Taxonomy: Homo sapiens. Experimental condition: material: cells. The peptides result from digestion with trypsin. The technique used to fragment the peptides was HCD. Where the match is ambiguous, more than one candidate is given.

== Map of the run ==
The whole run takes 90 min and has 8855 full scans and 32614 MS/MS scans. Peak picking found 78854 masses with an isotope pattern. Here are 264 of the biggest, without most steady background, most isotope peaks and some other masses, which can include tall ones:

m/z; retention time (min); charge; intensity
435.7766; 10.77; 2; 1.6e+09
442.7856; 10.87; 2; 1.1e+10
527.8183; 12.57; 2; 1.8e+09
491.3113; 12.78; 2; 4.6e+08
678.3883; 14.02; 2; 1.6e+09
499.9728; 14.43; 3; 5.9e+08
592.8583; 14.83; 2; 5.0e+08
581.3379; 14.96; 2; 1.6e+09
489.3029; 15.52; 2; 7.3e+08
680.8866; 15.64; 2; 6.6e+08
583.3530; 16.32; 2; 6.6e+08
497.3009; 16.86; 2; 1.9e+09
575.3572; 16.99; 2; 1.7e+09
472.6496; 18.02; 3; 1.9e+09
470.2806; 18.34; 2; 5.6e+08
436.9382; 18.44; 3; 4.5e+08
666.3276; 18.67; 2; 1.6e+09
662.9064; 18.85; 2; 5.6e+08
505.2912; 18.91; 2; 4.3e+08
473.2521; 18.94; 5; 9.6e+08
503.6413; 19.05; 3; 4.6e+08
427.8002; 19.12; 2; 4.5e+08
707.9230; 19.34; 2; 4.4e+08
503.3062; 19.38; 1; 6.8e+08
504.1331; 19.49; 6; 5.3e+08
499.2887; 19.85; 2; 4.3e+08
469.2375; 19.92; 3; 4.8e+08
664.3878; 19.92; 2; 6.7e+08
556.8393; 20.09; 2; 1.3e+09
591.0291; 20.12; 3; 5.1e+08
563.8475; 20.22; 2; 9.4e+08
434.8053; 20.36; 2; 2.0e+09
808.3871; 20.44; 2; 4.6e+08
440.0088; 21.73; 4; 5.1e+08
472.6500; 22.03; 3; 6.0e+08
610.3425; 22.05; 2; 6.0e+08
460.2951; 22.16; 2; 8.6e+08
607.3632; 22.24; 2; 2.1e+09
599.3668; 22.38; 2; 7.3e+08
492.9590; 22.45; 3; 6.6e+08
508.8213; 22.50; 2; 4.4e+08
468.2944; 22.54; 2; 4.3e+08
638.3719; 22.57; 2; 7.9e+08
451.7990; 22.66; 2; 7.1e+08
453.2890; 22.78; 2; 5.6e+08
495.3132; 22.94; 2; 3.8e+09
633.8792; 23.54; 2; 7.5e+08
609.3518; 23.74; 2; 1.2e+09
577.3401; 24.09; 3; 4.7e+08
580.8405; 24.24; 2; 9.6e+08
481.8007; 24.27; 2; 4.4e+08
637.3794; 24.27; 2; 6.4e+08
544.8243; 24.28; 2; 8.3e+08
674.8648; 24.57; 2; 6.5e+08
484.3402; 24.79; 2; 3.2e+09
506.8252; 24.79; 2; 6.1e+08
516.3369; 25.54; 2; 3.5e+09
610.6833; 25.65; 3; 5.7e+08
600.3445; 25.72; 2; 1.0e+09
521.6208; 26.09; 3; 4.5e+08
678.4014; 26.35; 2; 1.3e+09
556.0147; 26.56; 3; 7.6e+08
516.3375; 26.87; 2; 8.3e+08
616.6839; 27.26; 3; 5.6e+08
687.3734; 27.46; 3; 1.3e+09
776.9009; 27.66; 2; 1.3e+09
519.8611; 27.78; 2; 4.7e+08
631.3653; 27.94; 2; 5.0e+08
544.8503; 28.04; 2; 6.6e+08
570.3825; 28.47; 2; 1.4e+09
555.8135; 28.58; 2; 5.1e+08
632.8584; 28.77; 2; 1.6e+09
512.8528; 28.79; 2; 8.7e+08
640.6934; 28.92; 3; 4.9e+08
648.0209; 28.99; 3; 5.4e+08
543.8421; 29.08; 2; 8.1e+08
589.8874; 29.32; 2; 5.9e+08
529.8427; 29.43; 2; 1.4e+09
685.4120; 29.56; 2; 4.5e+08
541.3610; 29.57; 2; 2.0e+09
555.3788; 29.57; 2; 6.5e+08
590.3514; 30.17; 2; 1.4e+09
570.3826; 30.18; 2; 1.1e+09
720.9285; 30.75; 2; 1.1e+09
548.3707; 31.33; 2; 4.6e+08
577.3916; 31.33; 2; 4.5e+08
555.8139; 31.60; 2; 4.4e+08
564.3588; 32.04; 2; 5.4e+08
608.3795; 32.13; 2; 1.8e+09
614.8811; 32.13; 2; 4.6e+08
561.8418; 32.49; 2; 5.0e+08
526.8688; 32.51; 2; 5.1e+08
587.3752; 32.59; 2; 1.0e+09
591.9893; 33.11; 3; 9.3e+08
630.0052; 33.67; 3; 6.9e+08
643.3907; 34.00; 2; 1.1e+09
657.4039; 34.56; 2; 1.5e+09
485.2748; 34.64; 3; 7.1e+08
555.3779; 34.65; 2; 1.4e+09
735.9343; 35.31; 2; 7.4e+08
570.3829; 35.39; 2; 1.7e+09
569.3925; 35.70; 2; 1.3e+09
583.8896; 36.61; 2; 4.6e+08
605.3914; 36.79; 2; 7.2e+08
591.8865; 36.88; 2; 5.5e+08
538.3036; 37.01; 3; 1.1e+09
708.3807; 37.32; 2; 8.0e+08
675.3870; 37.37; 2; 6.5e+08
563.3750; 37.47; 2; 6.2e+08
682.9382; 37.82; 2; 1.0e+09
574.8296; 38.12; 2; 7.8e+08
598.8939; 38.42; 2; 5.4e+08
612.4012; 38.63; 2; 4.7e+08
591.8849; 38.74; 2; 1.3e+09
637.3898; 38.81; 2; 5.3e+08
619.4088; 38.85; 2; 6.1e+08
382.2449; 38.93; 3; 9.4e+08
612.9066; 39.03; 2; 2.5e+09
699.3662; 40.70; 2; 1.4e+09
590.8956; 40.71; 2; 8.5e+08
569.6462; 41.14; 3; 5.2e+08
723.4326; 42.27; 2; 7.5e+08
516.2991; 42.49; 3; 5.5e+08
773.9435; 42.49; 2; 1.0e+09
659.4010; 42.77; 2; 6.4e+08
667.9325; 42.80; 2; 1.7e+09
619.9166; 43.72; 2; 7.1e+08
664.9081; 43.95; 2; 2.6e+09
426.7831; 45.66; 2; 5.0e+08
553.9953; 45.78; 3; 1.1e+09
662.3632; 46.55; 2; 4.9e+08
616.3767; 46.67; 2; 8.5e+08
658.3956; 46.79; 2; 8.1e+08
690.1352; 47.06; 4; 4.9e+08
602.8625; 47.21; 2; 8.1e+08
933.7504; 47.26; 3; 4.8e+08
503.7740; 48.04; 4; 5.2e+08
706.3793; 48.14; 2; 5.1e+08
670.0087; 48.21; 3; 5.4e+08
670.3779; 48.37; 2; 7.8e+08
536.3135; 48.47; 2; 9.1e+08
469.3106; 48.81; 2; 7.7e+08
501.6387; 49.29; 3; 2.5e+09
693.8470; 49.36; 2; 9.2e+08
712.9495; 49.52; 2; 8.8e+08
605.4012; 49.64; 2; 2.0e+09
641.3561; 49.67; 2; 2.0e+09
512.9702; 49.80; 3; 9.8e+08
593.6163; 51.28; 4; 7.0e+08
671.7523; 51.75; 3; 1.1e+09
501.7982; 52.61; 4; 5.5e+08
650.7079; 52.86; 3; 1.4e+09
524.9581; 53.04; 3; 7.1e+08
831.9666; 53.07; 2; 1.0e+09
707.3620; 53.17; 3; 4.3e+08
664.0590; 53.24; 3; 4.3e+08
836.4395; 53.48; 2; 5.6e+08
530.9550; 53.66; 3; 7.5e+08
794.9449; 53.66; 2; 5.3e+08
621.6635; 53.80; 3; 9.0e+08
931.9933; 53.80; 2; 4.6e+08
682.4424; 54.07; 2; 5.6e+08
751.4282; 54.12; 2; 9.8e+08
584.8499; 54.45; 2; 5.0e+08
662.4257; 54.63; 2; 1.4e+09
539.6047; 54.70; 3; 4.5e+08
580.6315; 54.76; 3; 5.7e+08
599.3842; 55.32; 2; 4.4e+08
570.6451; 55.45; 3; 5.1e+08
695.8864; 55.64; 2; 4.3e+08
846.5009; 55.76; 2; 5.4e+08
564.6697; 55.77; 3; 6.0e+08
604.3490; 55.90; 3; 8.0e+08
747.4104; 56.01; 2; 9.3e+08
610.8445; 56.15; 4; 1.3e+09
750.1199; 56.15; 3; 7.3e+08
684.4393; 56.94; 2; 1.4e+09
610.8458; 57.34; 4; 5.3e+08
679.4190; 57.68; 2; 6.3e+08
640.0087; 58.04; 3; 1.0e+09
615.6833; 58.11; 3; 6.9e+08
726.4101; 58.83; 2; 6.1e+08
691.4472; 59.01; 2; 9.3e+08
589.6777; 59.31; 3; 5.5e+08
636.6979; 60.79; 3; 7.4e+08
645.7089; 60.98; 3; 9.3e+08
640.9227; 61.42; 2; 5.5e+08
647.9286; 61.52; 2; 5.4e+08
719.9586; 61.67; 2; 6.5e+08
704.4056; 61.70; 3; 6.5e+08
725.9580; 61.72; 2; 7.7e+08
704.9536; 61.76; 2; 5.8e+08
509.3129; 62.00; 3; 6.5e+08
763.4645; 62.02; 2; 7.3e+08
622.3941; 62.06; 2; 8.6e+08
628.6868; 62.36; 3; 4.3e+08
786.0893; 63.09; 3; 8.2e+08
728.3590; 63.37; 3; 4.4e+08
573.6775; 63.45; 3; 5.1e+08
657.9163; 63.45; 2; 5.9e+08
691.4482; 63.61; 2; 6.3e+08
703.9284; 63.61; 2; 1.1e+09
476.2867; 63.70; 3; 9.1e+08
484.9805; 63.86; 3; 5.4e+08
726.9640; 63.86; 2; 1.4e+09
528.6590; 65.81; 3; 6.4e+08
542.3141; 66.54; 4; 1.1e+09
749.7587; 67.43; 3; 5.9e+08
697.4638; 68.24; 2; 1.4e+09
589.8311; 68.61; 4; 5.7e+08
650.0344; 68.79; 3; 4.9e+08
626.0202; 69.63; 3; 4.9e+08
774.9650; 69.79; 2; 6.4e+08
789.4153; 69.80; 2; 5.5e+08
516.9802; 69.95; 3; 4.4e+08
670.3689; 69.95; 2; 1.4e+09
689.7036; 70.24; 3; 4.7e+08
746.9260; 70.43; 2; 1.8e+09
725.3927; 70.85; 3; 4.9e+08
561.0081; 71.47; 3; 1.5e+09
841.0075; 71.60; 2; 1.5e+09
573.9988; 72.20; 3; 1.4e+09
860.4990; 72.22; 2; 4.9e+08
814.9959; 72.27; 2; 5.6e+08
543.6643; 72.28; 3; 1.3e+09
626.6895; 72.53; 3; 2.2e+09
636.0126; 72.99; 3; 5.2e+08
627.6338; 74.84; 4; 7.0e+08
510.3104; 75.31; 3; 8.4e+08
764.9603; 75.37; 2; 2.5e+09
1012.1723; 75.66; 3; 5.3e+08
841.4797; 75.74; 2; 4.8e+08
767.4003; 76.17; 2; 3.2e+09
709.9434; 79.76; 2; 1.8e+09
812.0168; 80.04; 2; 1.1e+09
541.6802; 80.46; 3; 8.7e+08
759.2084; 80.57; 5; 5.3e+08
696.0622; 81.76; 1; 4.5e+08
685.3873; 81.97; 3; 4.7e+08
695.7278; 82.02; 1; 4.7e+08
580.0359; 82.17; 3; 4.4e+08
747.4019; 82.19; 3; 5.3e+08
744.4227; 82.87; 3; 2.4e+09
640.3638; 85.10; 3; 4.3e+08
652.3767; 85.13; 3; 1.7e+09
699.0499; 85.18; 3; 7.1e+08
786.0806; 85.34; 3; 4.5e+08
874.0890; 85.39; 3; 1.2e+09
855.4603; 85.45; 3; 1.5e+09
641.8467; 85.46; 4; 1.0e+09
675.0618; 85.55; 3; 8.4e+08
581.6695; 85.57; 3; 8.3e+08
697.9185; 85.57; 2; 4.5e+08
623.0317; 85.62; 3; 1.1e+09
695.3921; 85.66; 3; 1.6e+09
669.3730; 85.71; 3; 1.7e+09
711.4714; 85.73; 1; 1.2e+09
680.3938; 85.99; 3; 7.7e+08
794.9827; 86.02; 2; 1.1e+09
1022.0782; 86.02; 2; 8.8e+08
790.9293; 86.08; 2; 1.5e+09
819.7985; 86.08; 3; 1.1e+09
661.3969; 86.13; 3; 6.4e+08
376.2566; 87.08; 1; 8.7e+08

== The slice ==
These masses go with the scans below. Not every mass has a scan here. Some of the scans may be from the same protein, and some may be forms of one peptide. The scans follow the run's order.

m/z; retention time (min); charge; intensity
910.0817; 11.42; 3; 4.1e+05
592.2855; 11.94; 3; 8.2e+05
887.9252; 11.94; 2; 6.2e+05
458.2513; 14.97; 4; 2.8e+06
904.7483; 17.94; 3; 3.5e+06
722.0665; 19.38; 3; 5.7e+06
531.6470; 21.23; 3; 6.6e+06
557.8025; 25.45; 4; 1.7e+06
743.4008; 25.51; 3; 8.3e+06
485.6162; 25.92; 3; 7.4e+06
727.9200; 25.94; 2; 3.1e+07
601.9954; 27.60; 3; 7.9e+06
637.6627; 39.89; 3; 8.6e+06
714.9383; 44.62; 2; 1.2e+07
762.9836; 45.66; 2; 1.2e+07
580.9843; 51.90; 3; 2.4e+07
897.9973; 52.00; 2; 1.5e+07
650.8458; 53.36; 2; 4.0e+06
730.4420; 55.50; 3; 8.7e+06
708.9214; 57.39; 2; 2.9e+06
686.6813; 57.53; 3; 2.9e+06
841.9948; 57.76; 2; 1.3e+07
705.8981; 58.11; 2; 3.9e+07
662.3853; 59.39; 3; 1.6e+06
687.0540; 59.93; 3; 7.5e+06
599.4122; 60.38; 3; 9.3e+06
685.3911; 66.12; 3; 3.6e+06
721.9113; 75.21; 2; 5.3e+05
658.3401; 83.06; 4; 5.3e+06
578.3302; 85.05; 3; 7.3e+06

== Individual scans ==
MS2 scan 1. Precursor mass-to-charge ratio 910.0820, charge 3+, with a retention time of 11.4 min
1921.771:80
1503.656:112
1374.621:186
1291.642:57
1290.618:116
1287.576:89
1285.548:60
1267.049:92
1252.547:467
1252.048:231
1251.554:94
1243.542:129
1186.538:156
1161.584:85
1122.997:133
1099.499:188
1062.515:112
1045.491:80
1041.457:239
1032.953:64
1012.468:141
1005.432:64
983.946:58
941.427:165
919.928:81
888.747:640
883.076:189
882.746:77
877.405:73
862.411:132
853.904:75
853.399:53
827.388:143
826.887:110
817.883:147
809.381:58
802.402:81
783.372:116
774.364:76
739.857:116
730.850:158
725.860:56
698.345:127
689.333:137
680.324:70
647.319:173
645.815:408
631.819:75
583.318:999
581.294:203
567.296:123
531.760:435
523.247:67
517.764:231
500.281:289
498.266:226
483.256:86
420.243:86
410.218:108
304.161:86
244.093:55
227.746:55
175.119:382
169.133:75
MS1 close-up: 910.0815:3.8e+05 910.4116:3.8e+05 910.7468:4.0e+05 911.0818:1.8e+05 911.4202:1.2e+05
Peak annotations: 175.119 y1, 244.093 internal NE, 304.161 y2, 410.218 b4 2+, 420.243 b1, 483.256 y4-NH3, 500.281 y4, 523.247 b6-NH3 2+, 531.760 b6 2+, 581.294 b7 2+, 583.318 y5-CH4SO, 645.815 b8 2+, 647.319 y5, 680.324 b9-H2O 2+, 689.333 b9 2+, 698.345 y6-CH4SO, 730.850 b10-H2O 2+, 739.857 b10 2+, 774.364 b11-H2O 2+, 783.372 b11 2+, 802.402 b4-NH3, 817.883 b12-H2O 2+, 826.887 b12 2+, 827.388 y7-CH4SO, 853.399 b13-H2O 2+, 853.904 b13-H2O 2+ isotope, 862.411 b13 2+, 888.747 precursor-CH4SO 3+, 941.427 y8-CH4SO, 983.946 b15 2+, 1005.432 y8, 1012.468 y9-CH4SO, 1032.953 b16-NH3 2+, 1041.457 b16 2+, 1045.491 b6-NH3, 1062.515 b6, 1099.499 y10-CH4SO, 1161.584 b7, 1186.538 y11-CH4SO, 1287.576 y12-CH4SO, 1290.618 b8, 1374.621 y13-CH4SO, 1503.656 y14-CH4SO
Leading candidate: (tmtpro)-DRNENEVESTSSANEDM(ox)PVER
Conf.: secure

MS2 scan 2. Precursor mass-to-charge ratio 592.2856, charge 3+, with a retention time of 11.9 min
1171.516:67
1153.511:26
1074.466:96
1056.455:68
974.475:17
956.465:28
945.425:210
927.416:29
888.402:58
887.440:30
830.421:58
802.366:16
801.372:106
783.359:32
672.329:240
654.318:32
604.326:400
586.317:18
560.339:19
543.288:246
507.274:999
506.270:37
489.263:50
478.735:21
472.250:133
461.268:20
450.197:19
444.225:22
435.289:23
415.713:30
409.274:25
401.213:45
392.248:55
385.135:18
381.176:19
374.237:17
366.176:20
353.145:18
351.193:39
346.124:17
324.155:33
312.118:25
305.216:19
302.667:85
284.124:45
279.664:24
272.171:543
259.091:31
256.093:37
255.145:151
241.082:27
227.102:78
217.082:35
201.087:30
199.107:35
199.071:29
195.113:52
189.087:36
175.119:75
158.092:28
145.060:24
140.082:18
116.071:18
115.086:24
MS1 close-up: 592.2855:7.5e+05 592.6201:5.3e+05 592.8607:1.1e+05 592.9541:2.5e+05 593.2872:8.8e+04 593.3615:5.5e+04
Peak annotations: 145.060 internal GS, 158.092 y1-NH3, 175.119 y1, 189.087 internal SE-CO, 195.113 internal PP, 199.071 internal SE-H2O, 199.107 internal PE-CO, 201.087 internal EA, 217.082 internal SE, 227.102 internal PE, 241.082 internal EE-H2O, 255.145 y2-NH3, 259.091 internal EE, 272.171 y2, 284.124 internal PEG, 305.216 tag ion, 324.155 internal PPE, 346.124 internal SEE, 381.176 internal PPEG, 392.248 b1, 401.213 y3, 472.250 y4, 489.263 b2-H2O, 507.274 b2, 543.288 y5, 586.317 b3-H2O, 604.326 b3, 654.318 y6-H2O, 672.329 y6, 783.359 y7-H2O, 801.372 y7, 830.421 b5, 887.440 b6, 888.402 y8, 927.416 y9-H2O, 945.425 y9, 956.465 b7-H2O, 974.475 b7, 1056.455 y10-H2O, 1074.466 y10, 1153.511 y11-H2O, 1171.516 y11
Leading candidate: (tmtpro)-SDPPEGSEEAAEPR
Conf.: secure

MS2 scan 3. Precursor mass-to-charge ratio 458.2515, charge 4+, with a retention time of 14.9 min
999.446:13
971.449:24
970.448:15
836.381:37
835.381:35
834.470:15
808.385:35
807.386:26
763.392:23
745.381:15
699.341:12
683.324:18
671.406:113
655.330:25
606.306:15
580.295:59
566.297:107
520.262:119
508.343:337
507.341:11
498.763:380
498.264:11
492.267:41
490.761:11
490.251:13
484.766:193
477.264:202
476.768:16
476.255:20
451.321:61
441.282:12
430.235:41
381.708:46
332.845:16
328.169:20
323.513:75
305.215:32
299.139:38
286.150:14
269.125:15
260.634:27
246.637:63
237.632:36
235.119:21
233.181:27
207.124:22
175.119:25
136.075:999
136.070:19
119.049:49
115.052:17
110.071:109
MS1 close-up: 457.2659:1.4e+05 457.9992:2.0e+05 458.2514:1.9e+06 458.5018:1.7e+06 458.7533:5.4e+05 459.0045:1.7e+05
Peak annotations: 110.071 imm H, 136.075 imm Y, 207.124 internal PH-CO, 235.119 internal PH, 286.150 internal ER, 305.215 tag ion, 332.845 b6 3+, 381.708 b4 2+, 430.235 b5 2+, 451.321 y1, 477.264 b2, 490.251 y9 3+, 498.763 b6 2+, 508.343 y2, 520.262 internal ERPH, 580.295 b7 2+, 606.306 b3, 671.406 y3, 745.381 b4-NH3, 834.470 y4
Leading candidate: (tmtpro)-GDERPHYYGK(tmtpro)
Conf.: secure

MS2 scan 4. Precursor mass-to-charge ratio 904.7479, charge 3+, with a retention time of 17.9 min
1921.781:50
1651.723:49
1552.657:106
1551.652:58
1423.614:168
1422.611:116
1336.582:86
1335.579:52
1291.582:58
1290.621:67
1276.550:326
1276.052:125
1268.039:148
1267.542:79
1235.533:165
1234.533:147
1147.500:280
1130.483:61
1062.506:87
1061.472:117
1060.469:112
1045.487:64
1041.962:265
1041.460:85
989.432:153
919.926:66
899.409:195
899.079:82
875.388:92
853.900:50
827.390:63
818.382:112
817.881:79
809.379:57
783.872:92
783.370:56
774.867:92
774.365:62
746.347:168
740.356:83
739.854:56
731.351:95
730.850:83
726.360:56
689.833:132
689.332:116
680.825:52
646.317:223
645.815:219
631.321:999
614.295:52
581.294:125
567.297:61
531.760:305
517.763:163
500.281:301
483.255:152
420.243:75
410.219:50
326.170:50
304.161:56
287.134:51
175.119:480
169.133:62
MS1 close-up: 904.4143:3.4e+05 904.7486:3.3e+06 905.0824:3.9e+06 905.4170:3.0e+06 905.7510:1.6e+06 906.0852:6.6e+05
Compared with scan 1, the neutral mass is about 16.00 Da lighter. The peaks in common include scan 1's b8 2+, b9 2+, b10 2+, b11 2+, b16 2+, y1, y2 and y4. Shifted by that mass: scan 1's y5 to 631.321, y8 to 989.432.
Peak annotations: 175.119 y1, 287.134 y2-NH3, 304.161 y2, 326.170 internal PVE, 410.219 b4 2+, 420.243 b1, 483.255 y4-NH3, 500.281 y4, 531.760 b6 2+, 581.294 b7 2+, 614.295 y5-NH3, 631.321 y5, 645.815 b8 2+, 646.317 b8 2+ isotope, 689.332 b9 2+, 689.833 b9 2+ isotope, 730.850 b10-H2O 2+, 731.351 b10-H2O 2+ isotope, 739.854 b10 2+, 740.356 b10 2+ isotope, 746.347 y6, 774.365 b11-H2O 2+, 774.867 b11-H2O 2+ isotope, 783.370 b11 2+, 783.872 b11 2+ isotope, 817.881 b12-H2O 2+, 818.382 b12-H2O 2+ isotope, 875.388 y7, 899.079 precursor-NH3 3+, 899.409 precursor-NH3 3+ isotope, 989.432 y8, 1041.460 b16 2+, 1045.487 b6-NH3, 1060.469 y9, 1061.472 y9 isotope, 1062.506 b6, 1130.483 y10-NH3, 1147.500 y10, 1234.533 y11, 1235.533 y11 isotope, 1290.621 b8, 1335.579 y12, 1422.611 y13, 1423.614 y13 isotope, 1551.652 y14, 1552.657 y14 isotope
Leading candidate: (tmtpro)-DRNENEVESTSSANEDMPVER
Conf.: secure

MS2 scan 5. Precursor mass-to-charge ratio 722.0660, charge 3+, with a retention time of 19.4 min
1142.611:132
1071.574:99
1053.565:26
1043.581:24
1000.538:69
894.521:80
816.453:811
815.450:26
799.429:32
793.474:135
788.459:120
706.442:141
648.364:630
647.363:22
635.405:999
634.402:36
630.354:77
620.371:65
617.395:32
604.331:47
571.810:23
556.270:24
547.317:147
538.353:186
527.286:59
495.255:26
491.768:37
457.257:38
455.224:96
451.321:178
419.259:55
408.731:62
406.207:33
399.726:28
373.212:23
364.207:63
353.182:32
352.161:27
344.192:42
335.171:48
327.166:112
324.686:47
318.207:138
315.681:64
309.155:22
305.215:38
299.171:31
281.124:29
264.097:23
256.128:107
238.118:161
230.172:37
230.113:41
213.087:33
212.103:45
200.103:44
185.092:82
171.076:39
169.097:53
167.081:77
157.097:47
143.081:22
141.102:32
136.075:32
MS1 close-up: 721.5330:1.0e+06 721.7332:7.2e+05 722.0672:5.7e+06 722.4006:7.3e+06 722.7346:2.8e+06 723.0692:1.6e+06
Peak annotations: 141.102 internal PA-CO, 143.081 internal AA, 157.097 internal PS-CO, 167.081 internal PS-H2O, 169.097 internal PA, 185.092 internal PS, 200.103 internal AQ, 212.103 internal QT-H2O, 230.113 internal QT, 238.118 internal APS-H2O, 256.128 internal APS, 305.215 tag ion, 309.155 internal QTP-H2O, 318.207 y3 2+, 327.166 internal QTP, 353.182 internal PAPS, 419.259 b1, 451.321 y1, 455.224 internal PSAAQ, 495.255 internal PAPSAA, 538.353 y2, 547.317 b2, 556.270 internal PSAAQT, 617.395 y3-H2O, 620.371 a3, 630.354 b3-H2O, 635.405 y3, 648.364 b3, 706.442 y4, 788.459 a5, 793.474 y5, 799.429 b5-NH3, 816.453 b5, 894.521 y6, 1000.538 b7, 1043.581 a8, 1053.565 b8-H2O, 1071.574 b8, 1142.611 b9
Leading candidate: (tmtpro)-NQTPAPSAAQTSAPSK(tmtpro)
Conf.: secure

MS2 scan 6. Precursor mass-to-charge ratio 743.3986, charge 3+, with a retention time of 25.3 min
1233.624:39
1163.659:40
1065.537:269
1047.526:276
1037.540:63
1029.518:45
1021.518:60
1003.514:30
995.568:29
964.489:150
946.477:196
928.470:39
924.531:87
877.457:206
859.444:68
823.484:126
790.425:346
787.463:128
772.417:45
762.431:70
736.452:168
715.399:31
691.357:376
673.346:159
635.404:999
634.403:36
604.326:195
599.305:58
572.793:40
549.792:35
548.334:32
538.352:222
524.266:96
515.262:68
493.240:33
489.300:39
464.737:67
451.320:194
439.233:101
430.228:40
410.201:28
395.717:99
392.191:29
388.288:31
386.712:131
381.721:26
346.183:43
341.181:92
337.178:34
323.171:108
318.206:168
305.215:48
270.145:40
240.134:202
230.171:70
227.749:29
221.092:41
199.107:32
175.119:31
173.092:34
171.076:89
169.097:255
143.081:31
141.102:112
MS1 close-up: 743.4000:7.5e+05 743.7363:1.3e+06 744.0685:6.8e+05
Peak annotations: 141.102 internal PA-CO, 143.081 internal AA, 169.097 internal PA, 173.092 internal AT, 199.107 internal TP, 240.134 internal PAA, 270.145 internal TPA, 305.215 tag ion, 318.206 y3 2+, 341.181 internal TPAA, 451.320 y1, 489.300 b2, 538.352 y2, 604.326 b3, 635.404 y3, 673.346 b4-H2O, 691.357 b4, 736.452 y4, 762.431 a5, 772.417 b5-H2O, 790.425 b5, 823.484 y5, 859.444 b6-H2O, 877.457 b6, 924.531 y6, 946.477 b7-H2O, 964.489 b7, 995.568 y7, 1037.540 a8, 1047.526 b8-H2O, 1065.537 b8, 1163.659 y9, 1233.624 b10
Leading candidate: (tmtpro)-PSDSVSSTPAATSTPSK(tmtpro)
Conf.: secure

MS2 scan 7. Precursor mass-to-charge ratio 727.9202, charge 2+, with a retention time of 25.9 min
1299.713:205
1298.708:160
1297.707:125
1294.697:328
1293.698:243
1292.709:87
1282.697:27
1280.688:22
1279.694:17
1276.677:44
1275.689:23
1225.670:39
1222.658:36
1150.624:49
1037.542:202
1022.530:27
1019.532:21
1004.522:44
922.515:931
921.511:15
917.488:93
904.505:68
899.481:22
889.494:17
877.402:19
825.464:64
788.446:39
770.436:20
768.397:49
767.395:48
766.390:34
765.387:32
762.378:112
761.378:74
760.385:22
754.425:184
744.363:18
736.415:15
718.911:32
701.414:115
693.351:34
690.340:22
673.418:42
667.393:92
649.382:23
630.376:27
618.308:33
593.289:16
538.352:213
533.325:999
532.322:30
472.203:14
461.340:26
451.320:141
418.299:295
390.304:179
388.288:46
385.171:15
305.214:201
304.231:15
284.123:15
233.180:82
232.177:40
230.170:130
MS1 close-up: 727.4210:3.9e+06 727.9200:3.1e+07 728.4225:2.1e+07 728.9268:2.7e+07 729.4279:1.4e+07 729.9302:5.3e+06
Peak annotations: 284.123 internal DPA, 305.214 tag ion, 385.171 internal PASE, 390.304 a1, 418.299 b1, 451.320 y1, 472.203 internal PASES, 533.325 b2, 538.352 y2, 630.376 b3, 649.382 y3-H2O, 667.393 y3, 673.418 a4, 701.414 b4, 718.911 precursor-H2O 2+, 736.415 y4-H2O, 754.425 y4, 770.436 b5-H2O, 788.446 b5, 825.464 y5, 889.494 a6, 899.481 b6-H2O, 904.505 y6-H2O, 917.488 b6, 922.515 y6, 1004.522 b7, 1019.532 y7-H2O, 1037.542 y7
Leading candidate: (tmtpro)-IDPASESK(tmtpro)
Conf.: secure

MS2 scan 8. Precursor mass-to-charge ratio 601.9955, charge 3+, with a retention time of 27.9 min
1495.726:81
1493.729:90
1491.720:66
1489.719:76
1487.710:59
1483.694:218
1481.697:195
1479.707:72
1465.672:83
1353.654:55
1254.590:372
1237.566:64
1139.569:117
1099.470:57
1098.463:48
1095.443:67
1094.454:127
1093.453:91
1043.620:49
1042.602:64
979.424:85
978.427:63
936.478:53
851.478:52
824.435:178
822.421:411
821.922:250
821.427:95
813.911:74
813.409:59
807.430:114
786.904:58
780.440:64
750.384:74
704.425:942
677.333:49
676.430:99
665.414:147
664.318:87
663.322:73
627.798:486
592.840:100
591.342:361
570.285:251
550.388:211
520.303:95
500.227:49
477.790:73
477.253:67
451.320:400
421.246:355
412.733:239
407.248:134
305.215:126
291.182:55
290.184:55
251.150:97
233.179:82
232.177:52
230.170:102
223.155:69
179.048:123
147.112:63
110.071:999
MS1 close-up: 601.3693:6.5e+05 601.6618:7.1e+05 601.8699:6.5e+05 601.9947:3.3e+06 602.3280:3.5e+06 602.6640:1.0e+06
Peak annotations: 305.215 tag ion, 412.733 b4 2+, 451.320 y1, 477.253 b5 2+, 550.388 y2, 570.285 b7 2+, 627.798 b8 2+, 665.414 y3, 677.333 b9 2+, 780.440 y4, 807.430 b4-NH3, 851.478 y5, 936.478 b5-NH3, 1139.569 b7, 1237.566 b8-NH3, 1254.590 b8, 1353.654 b9
Leading candidate: (tmtpro)-FRTDEADDVK(tmtpro)
Conf.: secure

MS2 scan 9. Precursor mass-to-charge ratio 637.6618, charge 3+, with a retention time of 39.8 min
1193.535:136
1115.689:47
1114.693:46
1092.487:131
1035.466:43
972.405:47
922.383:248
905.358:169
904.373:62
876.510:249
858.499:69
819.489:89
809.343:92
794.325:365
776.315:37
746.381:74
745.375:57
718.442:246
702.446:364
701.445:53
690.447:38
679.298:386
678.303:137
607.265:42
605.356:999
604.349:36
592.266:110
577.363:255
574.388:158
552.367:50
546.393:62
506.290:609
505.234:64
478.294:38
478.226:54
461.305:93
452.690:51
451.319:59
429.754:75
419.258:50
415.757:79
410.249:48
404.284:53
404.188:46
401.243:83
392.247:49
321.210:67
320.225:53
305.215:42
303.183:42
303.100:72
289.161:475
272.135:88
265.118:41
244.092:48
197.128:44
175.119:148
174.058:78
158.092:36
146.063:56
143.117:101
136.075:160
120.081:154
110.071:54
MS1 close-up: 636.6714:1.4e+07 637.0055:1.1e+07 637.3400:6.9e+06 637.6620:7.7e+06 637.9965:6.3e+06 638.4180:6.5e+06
Peak annotations: 158.092 y1-NH3, 175.119 y1, 244.092 internal QD, 272.135 y2-NH3, 289.161 y2, 305.215 tag ion, 392.247 b1, 404.188 y3, 452.690 y8-H2O 2+, 478.294 a2, 505.234 y4, 506.290 b2, 577.363 a3, 592.266 y5, 605.356 b3, 679.298 y6, 690.447 a4, 718.442 b4, 776.315 y7-H2O, 794.325 y7, 819.489 b5, 858.499 b6-H2O, 876.510 b6, 904.373 y8-H2O, 905.358 y8-NH3, 922.383 y8, 1035.466 y9, 1092.487 y10, 1193.535 y11
Leading candidate: (tmtpro)-SNVLTGLQDSSTDNR
Conf.: secure

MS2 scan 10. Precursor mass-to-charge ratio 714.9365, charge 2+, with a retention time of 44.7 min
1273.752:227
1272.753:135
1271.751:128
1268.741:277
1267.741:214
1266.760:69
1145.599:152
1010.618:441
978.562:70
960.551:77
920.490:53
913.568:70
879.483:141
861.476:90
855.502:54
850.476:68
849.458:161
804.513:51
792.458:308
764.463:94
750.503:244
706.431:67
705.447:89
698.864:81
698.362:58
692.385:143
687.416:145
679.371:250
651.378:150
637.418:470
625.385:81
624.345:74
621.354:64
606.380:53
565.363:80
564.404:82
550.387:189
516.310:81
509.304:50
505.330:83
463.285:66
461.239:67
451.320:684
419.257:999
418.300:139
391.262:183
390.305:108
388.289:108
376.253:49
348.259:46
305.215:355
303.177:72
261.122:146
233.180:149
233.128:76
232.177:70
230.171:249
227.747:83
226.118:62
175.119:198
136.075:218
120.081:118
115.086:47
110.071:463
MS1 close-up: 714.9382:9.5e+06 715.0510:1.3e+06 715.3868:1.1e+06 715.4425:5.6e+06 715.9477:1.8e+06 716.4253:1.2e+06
Peak annotations: 136.075 imm Y, 233.128 internal PY-CO, 261.122 internal PY, 305.215 tag ion, 391.262 a1, 419.257 b1, 451.320 y1, 461.239 internal PYLS, 516.310 b2, 550.387 y2, 637.418 y3, 651.378 a3, 679.371 b3, 706.431 precursor-NH3 2+, 750.503 y4, 764.463 a4, 792.458 b4, 861.476 b5-H2O, 879.483 b5, 913.568 y5, 960.551 b6-H2O, 978.562 b6, 1010.618 y6
Leading candidate: (tmtpro)-NPYLSVK(tmtpro)
Conf.: secure

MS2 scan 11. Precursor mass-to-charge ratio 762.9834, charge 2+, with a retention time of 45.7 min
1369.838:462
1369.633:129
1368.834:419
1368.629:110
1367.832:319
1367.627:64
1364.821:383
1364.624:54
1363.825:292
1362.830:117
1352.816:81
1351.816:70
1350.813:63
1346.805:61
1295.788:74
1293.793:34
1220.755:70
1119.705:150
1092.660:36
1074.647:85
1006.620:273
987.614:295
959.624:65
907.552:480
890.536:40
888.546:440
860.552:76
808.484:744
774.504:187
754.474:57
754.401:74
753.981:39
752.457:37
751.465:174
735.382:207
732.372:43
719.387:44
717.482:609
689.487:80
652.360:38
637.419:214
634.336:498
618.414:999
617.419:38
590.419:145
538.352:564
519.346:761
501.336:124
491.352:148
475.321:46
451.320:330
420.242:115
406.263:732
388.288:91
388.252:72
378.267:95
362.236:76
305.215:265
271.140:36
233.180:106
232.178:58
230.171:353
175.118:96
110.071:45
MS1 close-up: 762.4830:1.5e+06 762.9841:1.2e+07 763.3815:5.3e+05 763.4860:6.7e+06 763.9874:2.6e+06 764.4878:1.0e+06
Peak annotations: 271.140 internal VGN, 305.215 tag ion, 378.267 a1, 406.263 b1, 451.320 y1, 491.352 a2, 501.336 b2-H2O, 519.346 b2, 538.352 y2, 590.419 a3, 618.414 b3, 637.419 y3, 689.487 a4, 717.482 b4, 751.465 y4, 753.981 precursor-H2O 2+, 754.474 precursor-NH3 2+, 774.504 b5, 808.484 y5, 860.552 a6, 888.546 b6, 907.552 y6, 959.624 a7, 987.614 b7, 1006.620 y7, 1074.647 b8, 1119.705 y8
Leading candidate: (tmtpro)-TIVVGNVSK(tmtpro)
Conf.: secure

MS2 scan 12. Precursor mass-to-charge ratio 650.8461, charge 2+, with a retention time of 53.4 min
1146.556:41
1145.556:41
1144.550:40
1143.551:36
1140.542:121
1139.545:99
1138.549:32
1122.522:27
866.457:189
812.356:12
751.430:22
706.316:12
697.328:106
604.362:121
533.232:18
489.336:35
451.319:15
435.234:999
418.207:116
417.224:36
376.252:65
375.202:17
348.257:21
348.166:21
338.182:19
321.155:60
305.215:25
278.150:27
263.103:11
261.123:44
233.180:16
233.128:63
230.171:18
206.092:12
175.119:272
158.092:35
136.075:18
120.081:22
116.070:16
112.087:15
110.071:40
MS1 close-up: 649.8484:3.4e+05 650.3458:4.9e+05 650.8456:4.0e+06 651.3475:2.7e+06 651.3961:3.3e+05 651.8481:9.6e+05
Peak annotations: 112.087 imm R-NH3, 120.081 imm F, 136.075 imm Y, 158.092 y1-NH3, 175.119 y1, 233.128 internal PY-CO, 261.123 internal PY, 263.103 internal DF, 305.215 tag ion, 321.155 y2-NH3, 338.182 y2, 348.257 a1, 376.252 b1, 417.224 y3-H2O, 418.207 y3-NH3, 435.234 y3, 489.336 b2, 533.232 y4-NH3, 604.362 b3, 697.328 y5, 751.430 b4, 812.356 y6, 866.457 b5
Leading candidate: (tmtpro)-ALDFDPYR
Conf.: secure

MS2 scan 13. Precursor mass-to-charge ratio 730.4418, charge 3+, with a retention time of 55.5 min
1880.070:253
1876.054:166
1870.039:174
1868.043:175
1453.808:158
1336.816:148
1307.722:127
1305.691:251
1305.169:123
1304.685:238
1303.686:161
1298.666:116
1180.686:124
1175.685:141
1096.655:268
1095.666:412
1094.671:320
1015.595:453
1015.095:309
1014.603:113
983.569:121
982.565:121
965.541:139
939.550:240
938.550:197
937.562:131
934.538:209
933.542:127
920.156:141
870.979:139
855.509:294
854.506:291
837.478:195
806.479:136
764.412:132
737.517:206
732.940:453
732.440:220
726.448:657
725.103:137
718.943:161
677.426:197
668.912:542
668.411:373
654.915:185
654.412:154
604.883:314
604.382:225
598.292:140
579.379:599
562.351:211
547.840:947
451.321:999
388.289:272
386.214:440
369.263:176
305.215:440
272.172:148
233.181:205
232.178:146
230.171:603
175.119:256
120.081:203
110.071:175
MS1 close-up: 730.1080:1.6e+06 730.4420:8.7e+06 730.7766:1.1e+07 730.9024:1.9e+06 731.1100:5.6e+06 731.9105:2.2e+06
Peak annotations: 120.081 imm F, 305.215 tag ion, 369.263 b1 2+, 451.321 y1, 547.840 b4 2+, 562.351 y2-NH3, 579.379 y2, 604.382 b5 2+, 604.883 b5 2+ isotope, 668.411 b6 2+, 668.912 b6 2+ isotope, 726.448 y3, 732.440 b7 2+, 737.517 b1, 837.478 y4-NH3, 854.506 y4, 855.509 y4 isotope, 965.541 y5-NH3, 982.565 y5, 983.569 y5 isotope, 1094.671 b4, 1095.666 b4 isotope
Leading candidate: (tmtpro)-K(tmtpro)LEDLQQFQK(tmtpro)
Conf.: secure

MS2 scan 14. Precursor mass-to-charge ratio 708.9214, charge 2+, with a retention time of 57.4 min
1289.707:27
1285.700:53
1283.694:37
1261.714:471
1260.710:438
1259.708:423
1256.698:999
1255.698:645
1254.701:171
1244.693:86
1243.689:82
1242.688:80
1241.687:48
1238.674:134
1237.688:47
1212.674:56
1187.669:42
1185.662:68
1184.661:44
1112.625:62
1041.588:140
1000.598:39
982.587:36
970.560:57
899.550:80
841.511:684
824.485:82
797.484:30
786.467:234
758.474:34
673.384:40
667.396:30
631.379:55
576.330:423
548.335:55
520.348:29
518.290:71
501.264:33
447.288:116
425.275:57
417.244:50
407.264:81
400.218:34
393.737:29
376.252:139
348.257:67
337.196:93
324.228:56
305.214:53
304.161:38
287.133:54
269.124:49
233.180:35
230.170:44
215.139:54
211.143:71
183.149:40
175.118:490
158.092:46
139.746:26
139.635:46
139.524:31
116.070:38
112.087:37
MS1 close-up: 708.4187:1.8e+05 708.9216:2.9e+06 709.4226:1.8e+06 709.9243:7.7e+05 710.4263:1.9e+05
Peak annotations: 112.087 imm R-NH3, 158.092 y1-NH3, 175.118 y1, 287.133 y2-NH3, 304.161 y2, 305.214 tag ion, 324.228 internal PLL, 348.257 a1, 376.252 b1, 400.218 y3-NH3, 417.244 y3, 425.275 internal PLLT, 447.288 b2, 501.264 y4-NH3, 518.290 y4, 548.335 a3, 576.330 b3, 631.379 y5, 667.396 internal PLLTLE, 673.384 b4, 758.474 a5, 786.467 b5, 824.485 y7-NH3, 841.511 y7, 899.550 b6, 970.560 y8, 982.587 b7-H2O, 1000.598 b7, 1041.588 y9
Leading candidate: (tmtpro)-AAEPLLTLER
Conf.: secure

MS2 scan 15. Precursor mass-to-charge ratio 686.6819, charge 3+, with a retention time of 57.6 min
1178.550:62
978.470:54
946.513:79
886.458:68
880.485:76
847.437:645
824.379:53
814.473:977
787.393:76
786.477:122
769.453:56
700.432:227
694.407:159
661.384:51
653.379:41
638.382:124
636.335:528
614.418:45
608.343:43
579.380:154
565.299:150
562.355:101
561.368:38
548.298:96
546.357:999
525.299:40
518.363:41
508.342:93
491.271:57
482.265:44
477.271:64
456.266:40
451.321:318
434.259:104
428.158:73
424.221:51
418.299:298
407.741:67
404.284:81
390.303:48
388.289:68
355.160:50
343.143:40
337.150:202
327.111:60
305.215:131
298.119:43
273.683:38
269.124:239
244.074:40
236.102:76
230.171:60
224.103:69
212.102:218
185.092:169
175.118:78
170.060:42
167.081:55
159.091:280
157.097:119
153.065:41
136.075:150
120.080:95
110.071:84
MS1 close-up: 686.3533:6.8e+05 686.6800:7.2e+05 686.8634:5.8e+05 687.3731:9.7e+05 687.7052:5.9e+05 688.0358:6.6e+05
Peak annotations: 159.091 imm W, 305.215 tag ion, 343.143 internal PNM, 434.259 b1, 451.321 y1, 561.368 y2-H2O, 562.355 y2-NH3, 565.299 b2, 579.380 y2, 608.343 a3, 636.335 b3, 694.407 y3, 847.437 b5, 880.485 y4, 978.470 b6, 1178.550 b8
Leading candidate: (tmtpro)-EMAPNMAEWDQK(tmtpro)
Conf.: secure

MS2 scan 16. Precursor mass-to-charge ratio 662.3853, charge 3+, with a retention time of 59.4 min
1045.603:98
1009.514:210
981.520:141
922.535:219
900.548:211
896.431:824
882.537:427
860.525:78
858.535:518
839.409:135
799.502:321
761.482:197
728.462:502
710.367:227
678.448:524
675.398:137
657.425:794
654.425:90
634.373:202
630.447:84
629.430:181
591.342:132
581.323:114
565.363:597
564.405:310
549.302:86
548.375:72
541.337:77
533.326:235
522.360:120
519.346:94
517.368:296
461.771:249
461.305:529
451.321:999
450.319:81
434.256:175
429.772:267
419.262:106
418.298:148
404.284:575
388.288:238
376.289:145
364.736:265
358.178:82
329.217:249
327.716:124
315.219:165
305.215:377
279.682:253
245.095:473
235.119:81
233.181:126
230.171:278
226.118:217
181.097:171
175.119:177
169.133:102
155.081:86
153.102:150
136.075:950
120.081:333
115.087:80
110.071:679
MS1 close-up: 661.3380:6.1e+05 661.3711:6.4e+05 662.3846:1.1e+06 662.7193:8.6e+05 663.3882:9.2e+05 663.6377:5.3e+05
Peak annotations: 136.075 imm Y, 155.081 internal GP, 245.095 internal PM(ox), 305.215 tag ion, 358.178 internal PM(ox)L, 376.289 a1, 404.284 b1, 429.772 y5-CH4SO 2+, 451.321 y1, 461.305 b2, 461.771 y5 2+, 565.363 y2, 629.430 a4, 657.425 b4, 678.448 y3, 728.462 b5, 761.482 y4-CH4SO, 799.502 b6, 858.535 y5-CH4SO, 882.537 b7-H2O, 900.548 b7, 922.535 y5, 1045.603 b8-H2O
Leading candidate: (tmtpro)-VGPVAATYPM(ox)LNK(tmtpro)
Conf.: secure

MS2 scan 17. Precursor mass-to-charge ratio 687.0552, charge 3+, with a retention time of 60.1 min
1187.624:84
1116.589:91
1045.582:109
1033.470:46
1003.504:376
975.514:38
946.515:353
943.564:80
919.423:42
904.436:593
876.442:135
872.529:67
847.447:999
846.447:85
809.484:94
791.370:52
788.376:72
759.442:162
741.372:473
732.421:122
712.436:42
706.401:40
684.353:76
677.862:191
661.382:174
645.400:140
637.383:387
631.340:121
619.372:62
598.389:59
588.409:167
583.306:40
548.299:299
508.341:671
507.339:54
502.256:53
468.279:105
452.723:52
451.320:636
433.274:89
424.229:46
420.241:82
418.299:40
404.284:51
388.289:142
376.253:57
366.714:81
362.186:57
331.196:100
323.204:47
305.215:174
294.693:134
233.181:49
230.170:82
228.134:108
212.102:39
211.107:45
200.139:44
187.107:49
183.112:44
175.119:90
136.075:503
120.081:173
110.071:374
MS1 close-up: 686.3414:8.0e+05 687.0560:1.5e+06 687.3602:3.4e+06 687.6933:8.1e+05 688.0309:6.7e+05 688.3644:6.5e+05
Peak annotations: 110.071 imm H, 136.075 imm Y, 294.693 y2 2+, 305.215 tag ion, 323.204 y3 2+, 420.241 b1, 451.320 y1, 583.306 b2, 645.400 y3, 684.353 b3, 741.372 b4, 759.442 y4, 872.529 y5, 876.442 a5, 904.436 b5, 943.564 y6, 975.514 a6, 1003.504 b6, 1116.589 b7, 1187.624 b8
Leading candidate: (tmtpro)-DYTGYVLALNGHK(tmtpro)
Conf.: secure

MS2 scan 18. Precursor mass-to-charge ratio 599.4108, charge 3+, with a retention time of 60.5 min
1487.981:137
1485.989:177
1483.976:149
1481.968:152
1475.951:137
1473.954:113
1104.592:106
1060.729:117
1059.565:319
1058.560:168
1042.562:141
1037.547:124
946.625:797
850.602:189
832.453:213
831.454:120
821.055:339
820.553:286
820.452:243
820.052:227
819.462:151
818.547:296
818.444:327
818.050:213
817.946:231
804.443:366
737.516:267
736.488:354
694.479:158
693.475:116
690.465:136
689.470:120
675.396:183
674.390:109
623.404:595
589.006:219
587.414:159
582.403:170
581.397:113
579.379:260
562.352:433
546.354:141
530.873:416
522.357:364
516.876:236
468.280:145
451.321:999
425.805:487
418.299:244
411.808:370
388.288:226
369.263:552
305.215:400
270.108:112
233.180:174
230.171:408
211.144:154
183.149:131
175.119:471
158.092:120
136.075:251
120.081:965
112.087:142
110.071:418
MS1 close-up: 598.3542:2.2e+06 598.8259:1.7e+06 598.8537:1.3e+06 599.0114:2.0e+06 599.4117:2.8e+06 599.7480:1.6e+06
Peak annotations: 305.215 tag ion, 369.263 b1 2+, 425.805 b2 2+, 451.321 y1, 522.357 y2, 530.873 b4 2+, 587.414 b5 2+, 623.404 y3, 736.488 y4, 737.516 b1, 850.602 b2, 946.625 y6, 1060.729 b4
Leading candidate: (tmtpro)-K(tmtpro)IPLITAK(tmtpro)
Conf.: secure

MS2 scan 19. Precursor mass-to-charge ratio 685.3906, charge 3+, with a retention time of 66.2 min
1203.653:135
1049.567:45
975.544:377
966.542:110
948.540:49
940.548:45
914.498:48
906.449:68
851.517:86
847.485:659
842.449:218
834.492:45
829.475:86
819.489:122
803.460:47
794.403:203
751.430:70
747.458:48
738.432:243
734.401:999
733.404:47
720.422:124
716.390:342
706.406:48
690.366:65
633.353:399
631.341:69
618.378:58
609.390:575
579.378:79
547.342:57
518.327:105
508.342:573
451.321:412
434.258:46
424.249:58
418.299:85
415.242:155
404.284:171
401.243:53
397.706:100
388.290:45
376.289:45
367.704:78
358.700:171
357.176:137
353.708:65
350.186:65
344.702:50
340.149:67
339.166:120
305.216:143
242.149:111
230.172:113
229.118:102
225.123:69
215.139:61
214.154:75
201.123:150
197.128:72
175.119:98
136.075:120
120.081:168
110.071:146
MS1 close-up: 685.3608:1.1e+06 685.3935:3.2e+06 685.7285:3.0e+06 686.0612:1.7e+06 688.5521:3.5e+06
Peak annotations: 197.128 internal TI-H2O, 201.123 internal ID-CO, 214.154 internal IQ-CO, 215.139 internal TI, 229.118 internal ID, 242.149 internal IQ, 305.216 tag ion, 357.176 internal QID, 376.289 a1, 404.284 b1, 451.321 y1, 508.342 y2, 518.327 b2, 609.390 y3, 633.353 b3, 706.406 a4, 716.390 b4-H2O, 720.422 y4-H2O, 734.401 b4, 738.432 y4, 819.489 a5, 829.475 b5-H2O, 834.492 y5-NH3, 847.485 b5, 851.517 y5, 948.540 y6-H2O, 966.542 y6, 975.544 b6, 1203.653 b8
Leading candidate: (tmtpro)-VNDTIQIDLETGK(tmtpro)
Conf.: secure

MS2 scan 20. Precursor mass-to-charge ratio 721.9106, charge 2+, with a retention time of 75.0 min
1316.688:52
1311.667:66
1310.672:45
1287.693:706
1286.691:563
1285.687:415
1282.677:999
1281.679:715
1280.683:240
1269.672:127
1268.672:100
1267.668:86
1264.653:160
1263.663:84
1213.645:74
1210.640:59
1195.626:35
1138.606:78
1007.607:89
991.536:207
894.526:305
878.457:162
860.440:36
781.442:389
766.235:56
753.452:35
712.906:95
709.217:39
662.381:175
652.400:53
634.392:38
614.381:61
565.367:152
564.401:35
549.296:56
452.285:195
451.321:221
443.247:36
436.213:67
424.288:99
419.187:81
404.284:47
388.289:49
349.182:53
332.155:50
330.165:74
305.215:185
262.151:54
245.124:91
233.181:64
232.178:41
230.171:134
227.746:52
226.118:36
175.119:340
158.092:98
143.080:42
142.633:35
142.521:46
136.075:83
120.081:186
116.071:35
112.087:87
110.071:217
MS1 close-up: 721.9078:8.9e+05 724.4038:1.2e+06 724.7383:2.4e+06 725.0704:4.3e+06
Peak annotations: 112.087 imm R-NH3, 120.081 imm F, 158.092 y1-NH3, 175.119 y1, 245.124 y2-NH3, 262.151 y2, 305.215 tag ion, 330.165 internal ISE, 332.155 y3-NH3, 349.182 y3, 419.187 y4-NH3, 424.288 a1, 436.213 y4, 443.247 internal ISEI, 452.285 b1, 549.296 y5, 565.367 b2, 634.392 b3-H2O, 652.400 b3, 662.381 y6, 712.906 precursor-H2O 2+, 781.442 b4, 860.440 y8-H2O, 878.457 y8, 894.526 b5, 991.536 y9, 1007.607 b6
Leading candidate: (tmtpro)-FISEIISSSR
Conf.: secure

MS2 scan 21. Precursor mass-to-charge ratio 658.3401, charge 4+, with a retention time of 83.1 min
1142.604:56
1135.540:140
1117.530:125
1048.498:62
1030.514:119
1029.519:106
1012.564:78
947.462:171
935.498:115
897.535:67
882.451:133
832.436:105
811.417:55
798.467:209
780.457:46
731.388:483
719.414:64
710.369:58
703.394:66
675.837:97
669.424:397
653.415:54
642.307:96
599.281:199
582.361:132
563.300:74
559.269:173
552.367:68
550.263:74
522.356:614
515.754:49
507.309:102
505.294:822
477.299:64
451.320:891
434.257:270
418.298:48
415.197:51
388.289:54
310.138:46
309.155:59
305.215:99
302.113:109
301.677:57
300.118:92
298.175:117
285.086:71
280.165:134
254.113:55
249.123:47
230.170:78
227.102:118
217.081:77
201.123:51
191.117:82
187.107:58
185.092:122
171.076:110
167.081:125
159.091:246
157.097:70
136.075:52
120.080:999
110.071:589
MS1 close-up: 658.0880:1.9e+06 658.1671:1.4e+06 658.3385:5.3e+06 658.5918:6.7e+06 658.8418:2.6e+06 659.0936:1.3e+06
Peak annotations: 120.080 imm F, 157.097 internal SP-CO, 159.091 imm W, 167.081 internal SP-H2O, 185.092 internal SP, 201.123 internal SL, 217.081 internal TD, 227.102 internal PE, 280.165 internal PSL-H2O, 298.175 internal PSL, 302.113 internal WD, 305.215 tag ion, 415.197 internal LWD, 434.257 b1, 451.320 y1, 477.299 a2, 505.294 b2, 522.356 y2, 599.281 internal PSLWD, 669.424 y3, 703.394 a4, 731.388 b4, 780.457 y4-H2O, 798.467 y4, 832.436 b5, 897.535 y5, 947.462 b6, 1012.564 y6, 1117.530 b8-H2O, 1135.540 b8
Leading candidate: (tmtpro)-EAPETDTSPSLWDVEFAK(tmtpro)
Conf.: secure

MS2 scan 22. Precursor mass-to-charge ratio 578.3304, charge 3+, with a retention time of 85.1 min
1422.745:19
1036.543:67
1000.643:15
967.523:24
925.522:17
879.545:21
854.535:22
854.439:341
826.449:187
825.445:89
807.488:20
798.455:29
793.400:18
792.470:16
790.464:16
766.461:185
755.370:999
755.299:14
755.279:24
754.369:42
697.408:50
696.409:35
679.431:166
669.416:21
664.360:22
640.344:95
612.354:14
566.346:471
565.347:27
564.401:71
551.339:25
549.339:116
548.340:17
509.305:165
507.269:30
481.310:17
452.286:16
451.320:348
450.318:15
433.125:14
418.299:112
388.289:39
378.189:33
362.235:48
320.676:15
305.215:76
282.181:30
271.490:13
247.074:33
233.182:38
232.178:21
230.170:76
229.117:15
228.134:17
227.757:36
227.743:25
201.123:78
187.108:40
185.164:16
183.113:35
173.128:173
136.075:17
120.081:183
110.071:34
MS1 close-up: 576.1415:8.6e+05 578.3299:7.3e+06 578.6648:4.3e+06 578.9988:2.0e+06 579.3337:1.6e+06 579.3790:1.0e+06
Peak annotations: 120.081 imm F, 173.128 internal IS-CO, 183.113 internal IS-H2O, 201.123 internal IS, 229.117 internal ID, 247.074 internal MD, 305.215 tag ion, 362.235 b1, 451.320 y1, 481.310 a2, 509.305 b2, 548.340 y2-H2O, 566.346 y2, 612.354 a3, 640.344 b3, 679.431 y3, 755.370 b4, 766.461 y4, 826.449 a5, 854.439 b5, 879.545 y5, 967.523 b6, 1036.543 b7-H2O
Leading candidate: (tmtpro)-GFMDVISIDK(tmtpro)
Conf.: secure

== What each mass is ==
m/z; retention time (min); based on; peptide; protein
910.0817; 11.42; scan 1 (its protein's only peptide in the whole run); (tmtpro)-DRNENEVESTSSANEDM(ox)PVER; RXRA (rests on one peptide)
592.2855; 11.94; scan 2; (tmtpro)-SDPPEGSEEAAEPR; CIZ1
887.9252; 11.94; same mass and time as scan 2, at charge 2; (tmtpro)-SDPPEGSEEAAEPR; CIZ1
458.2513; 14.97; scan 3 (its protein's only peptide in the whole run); (tmtpro)-GDERPHYYGK(tmtpro); SLC44A2 (rests on one peptide)
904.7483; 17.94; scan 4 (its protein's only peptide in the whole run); (tmtpro)-DRNENEVESTSSANEDMPVER; RXRA (rests on one peptide)
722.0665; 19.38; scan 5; (tmtpro)-NQTPAPSAAQTSAPSK(tmtpro); DIP2B
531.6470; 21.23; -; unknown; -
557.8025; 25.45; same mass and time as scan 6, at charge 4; (tmtpro)-PSDSVSSTPAATSTPSK(tmtpro); CIZ1
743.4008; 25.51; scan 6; (tmtpro)-PSDSVSSTPAATSTPSK(tmtpro); CIZ1
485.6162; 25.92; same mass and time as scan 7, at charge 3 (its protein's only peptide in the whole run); (tmtpro)-IDPASESK(tmtpro); FOXK2 (rests on one peptide)
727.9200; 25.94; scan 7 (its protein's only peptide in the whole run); (tmtpro)-IDPASESK(tmtpro); FOXK2 (rests on one peptide)
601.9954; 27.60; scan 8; (tmtpro)-FRTDEADDVK(tmtpro); NEMF
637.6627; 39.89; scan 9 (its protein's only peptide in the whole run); (tmtpro)-SNVLTGLQDSSTDNR; CBX4 (rests on one peptide)
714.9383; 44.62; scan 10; (tmtpro)-NPYLSVK(tmtpro); MRPS31
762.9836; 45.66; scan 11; (tmtpro)-TIVVGNVSK(tmtpro); YEATS2
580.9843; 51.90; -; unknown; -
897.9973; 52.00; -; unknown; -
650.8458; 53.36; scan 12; (tmtpro)-ALDFDPYR; DNAJC16
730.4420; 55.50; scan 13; (tmtpro)-K(tmtpro)LEDLQQFQK(tmtpro); YEATS2
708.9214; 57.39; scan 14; (tmtpro)-AAEPLLTLER; NEMF
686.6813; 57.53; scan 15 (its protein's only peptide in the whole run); (tmtpro)-EMAPNMAEWDQK(tmtpro); ACAD8 (rests on one peptide)
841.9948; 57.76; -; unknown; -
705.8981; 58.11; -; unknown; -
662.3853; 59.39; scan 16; (tmtpro)-VGPVAATYPM(ox)LNK(tmtpro); ISYNA1
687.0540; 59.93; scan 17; (tmtpro)-DYTGYVLALNGHK(tmtpro); DNAJC16
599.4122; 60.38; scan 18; (tmtpro)-K(tmtpro)IPLITAK(tmtpro); YEATS2
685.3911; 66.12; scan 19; (tmtpro)-VNDTIQIDLETGK(tmtpro); RPS4X
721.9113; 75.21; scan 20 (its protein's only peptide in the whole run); (tmtpro)-FISEIISSSR; SPIRE1 (rests on one peptide)
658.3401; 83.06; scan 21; (tmtpro)-EAPETDTSPSLWDVEFAK(tmtpro); MRPS31
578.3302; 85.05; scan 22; (tmtpro)-GFMDVISIDK(tmtpro); RPS4X

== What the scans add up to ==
- Scans 2 and 6: 2 peptides of Cip1-interacting zinc finger protein (CIZ1, Q9ULV3). These scans cover residues 209-222 and 572-588 of its 898 residues.
- Scans 8 and 14: 2 peptides of Ribosome quality control complex subunit NEMF (NEMF, O60524). These scans cover residues 137-146 and 160-169 of its 1076 residues.
- Scans 10 and 21: 2 peptides of Small ribosomal subunit protein mS31 (MRPS31, Q92665). These scans cover residues 267-284 and 361-367 of its 395 residues.
- Scans 11, 13 and 18: 3 peptides of YEATS domain-containing protein 2 (YEATS2, Q9ULM3). These scans cover residues 209-217, 1160-1167 and 1276-1285 of its 1422 residues.
- Scans 12 and 17: 2 peptides of DnaJ homolog subfamily C member 16 (DNAJC16, Q9Y2G8). These scans cover residues 25-32 and 693-705 of its 782 residues.
- Scans 19 and 22: 2 peptides of Small ribosomal subunit protein eS4, X isoform (RPS4X, P62701). These scans cover residues 85-94 and 156-168 of its 263 residues.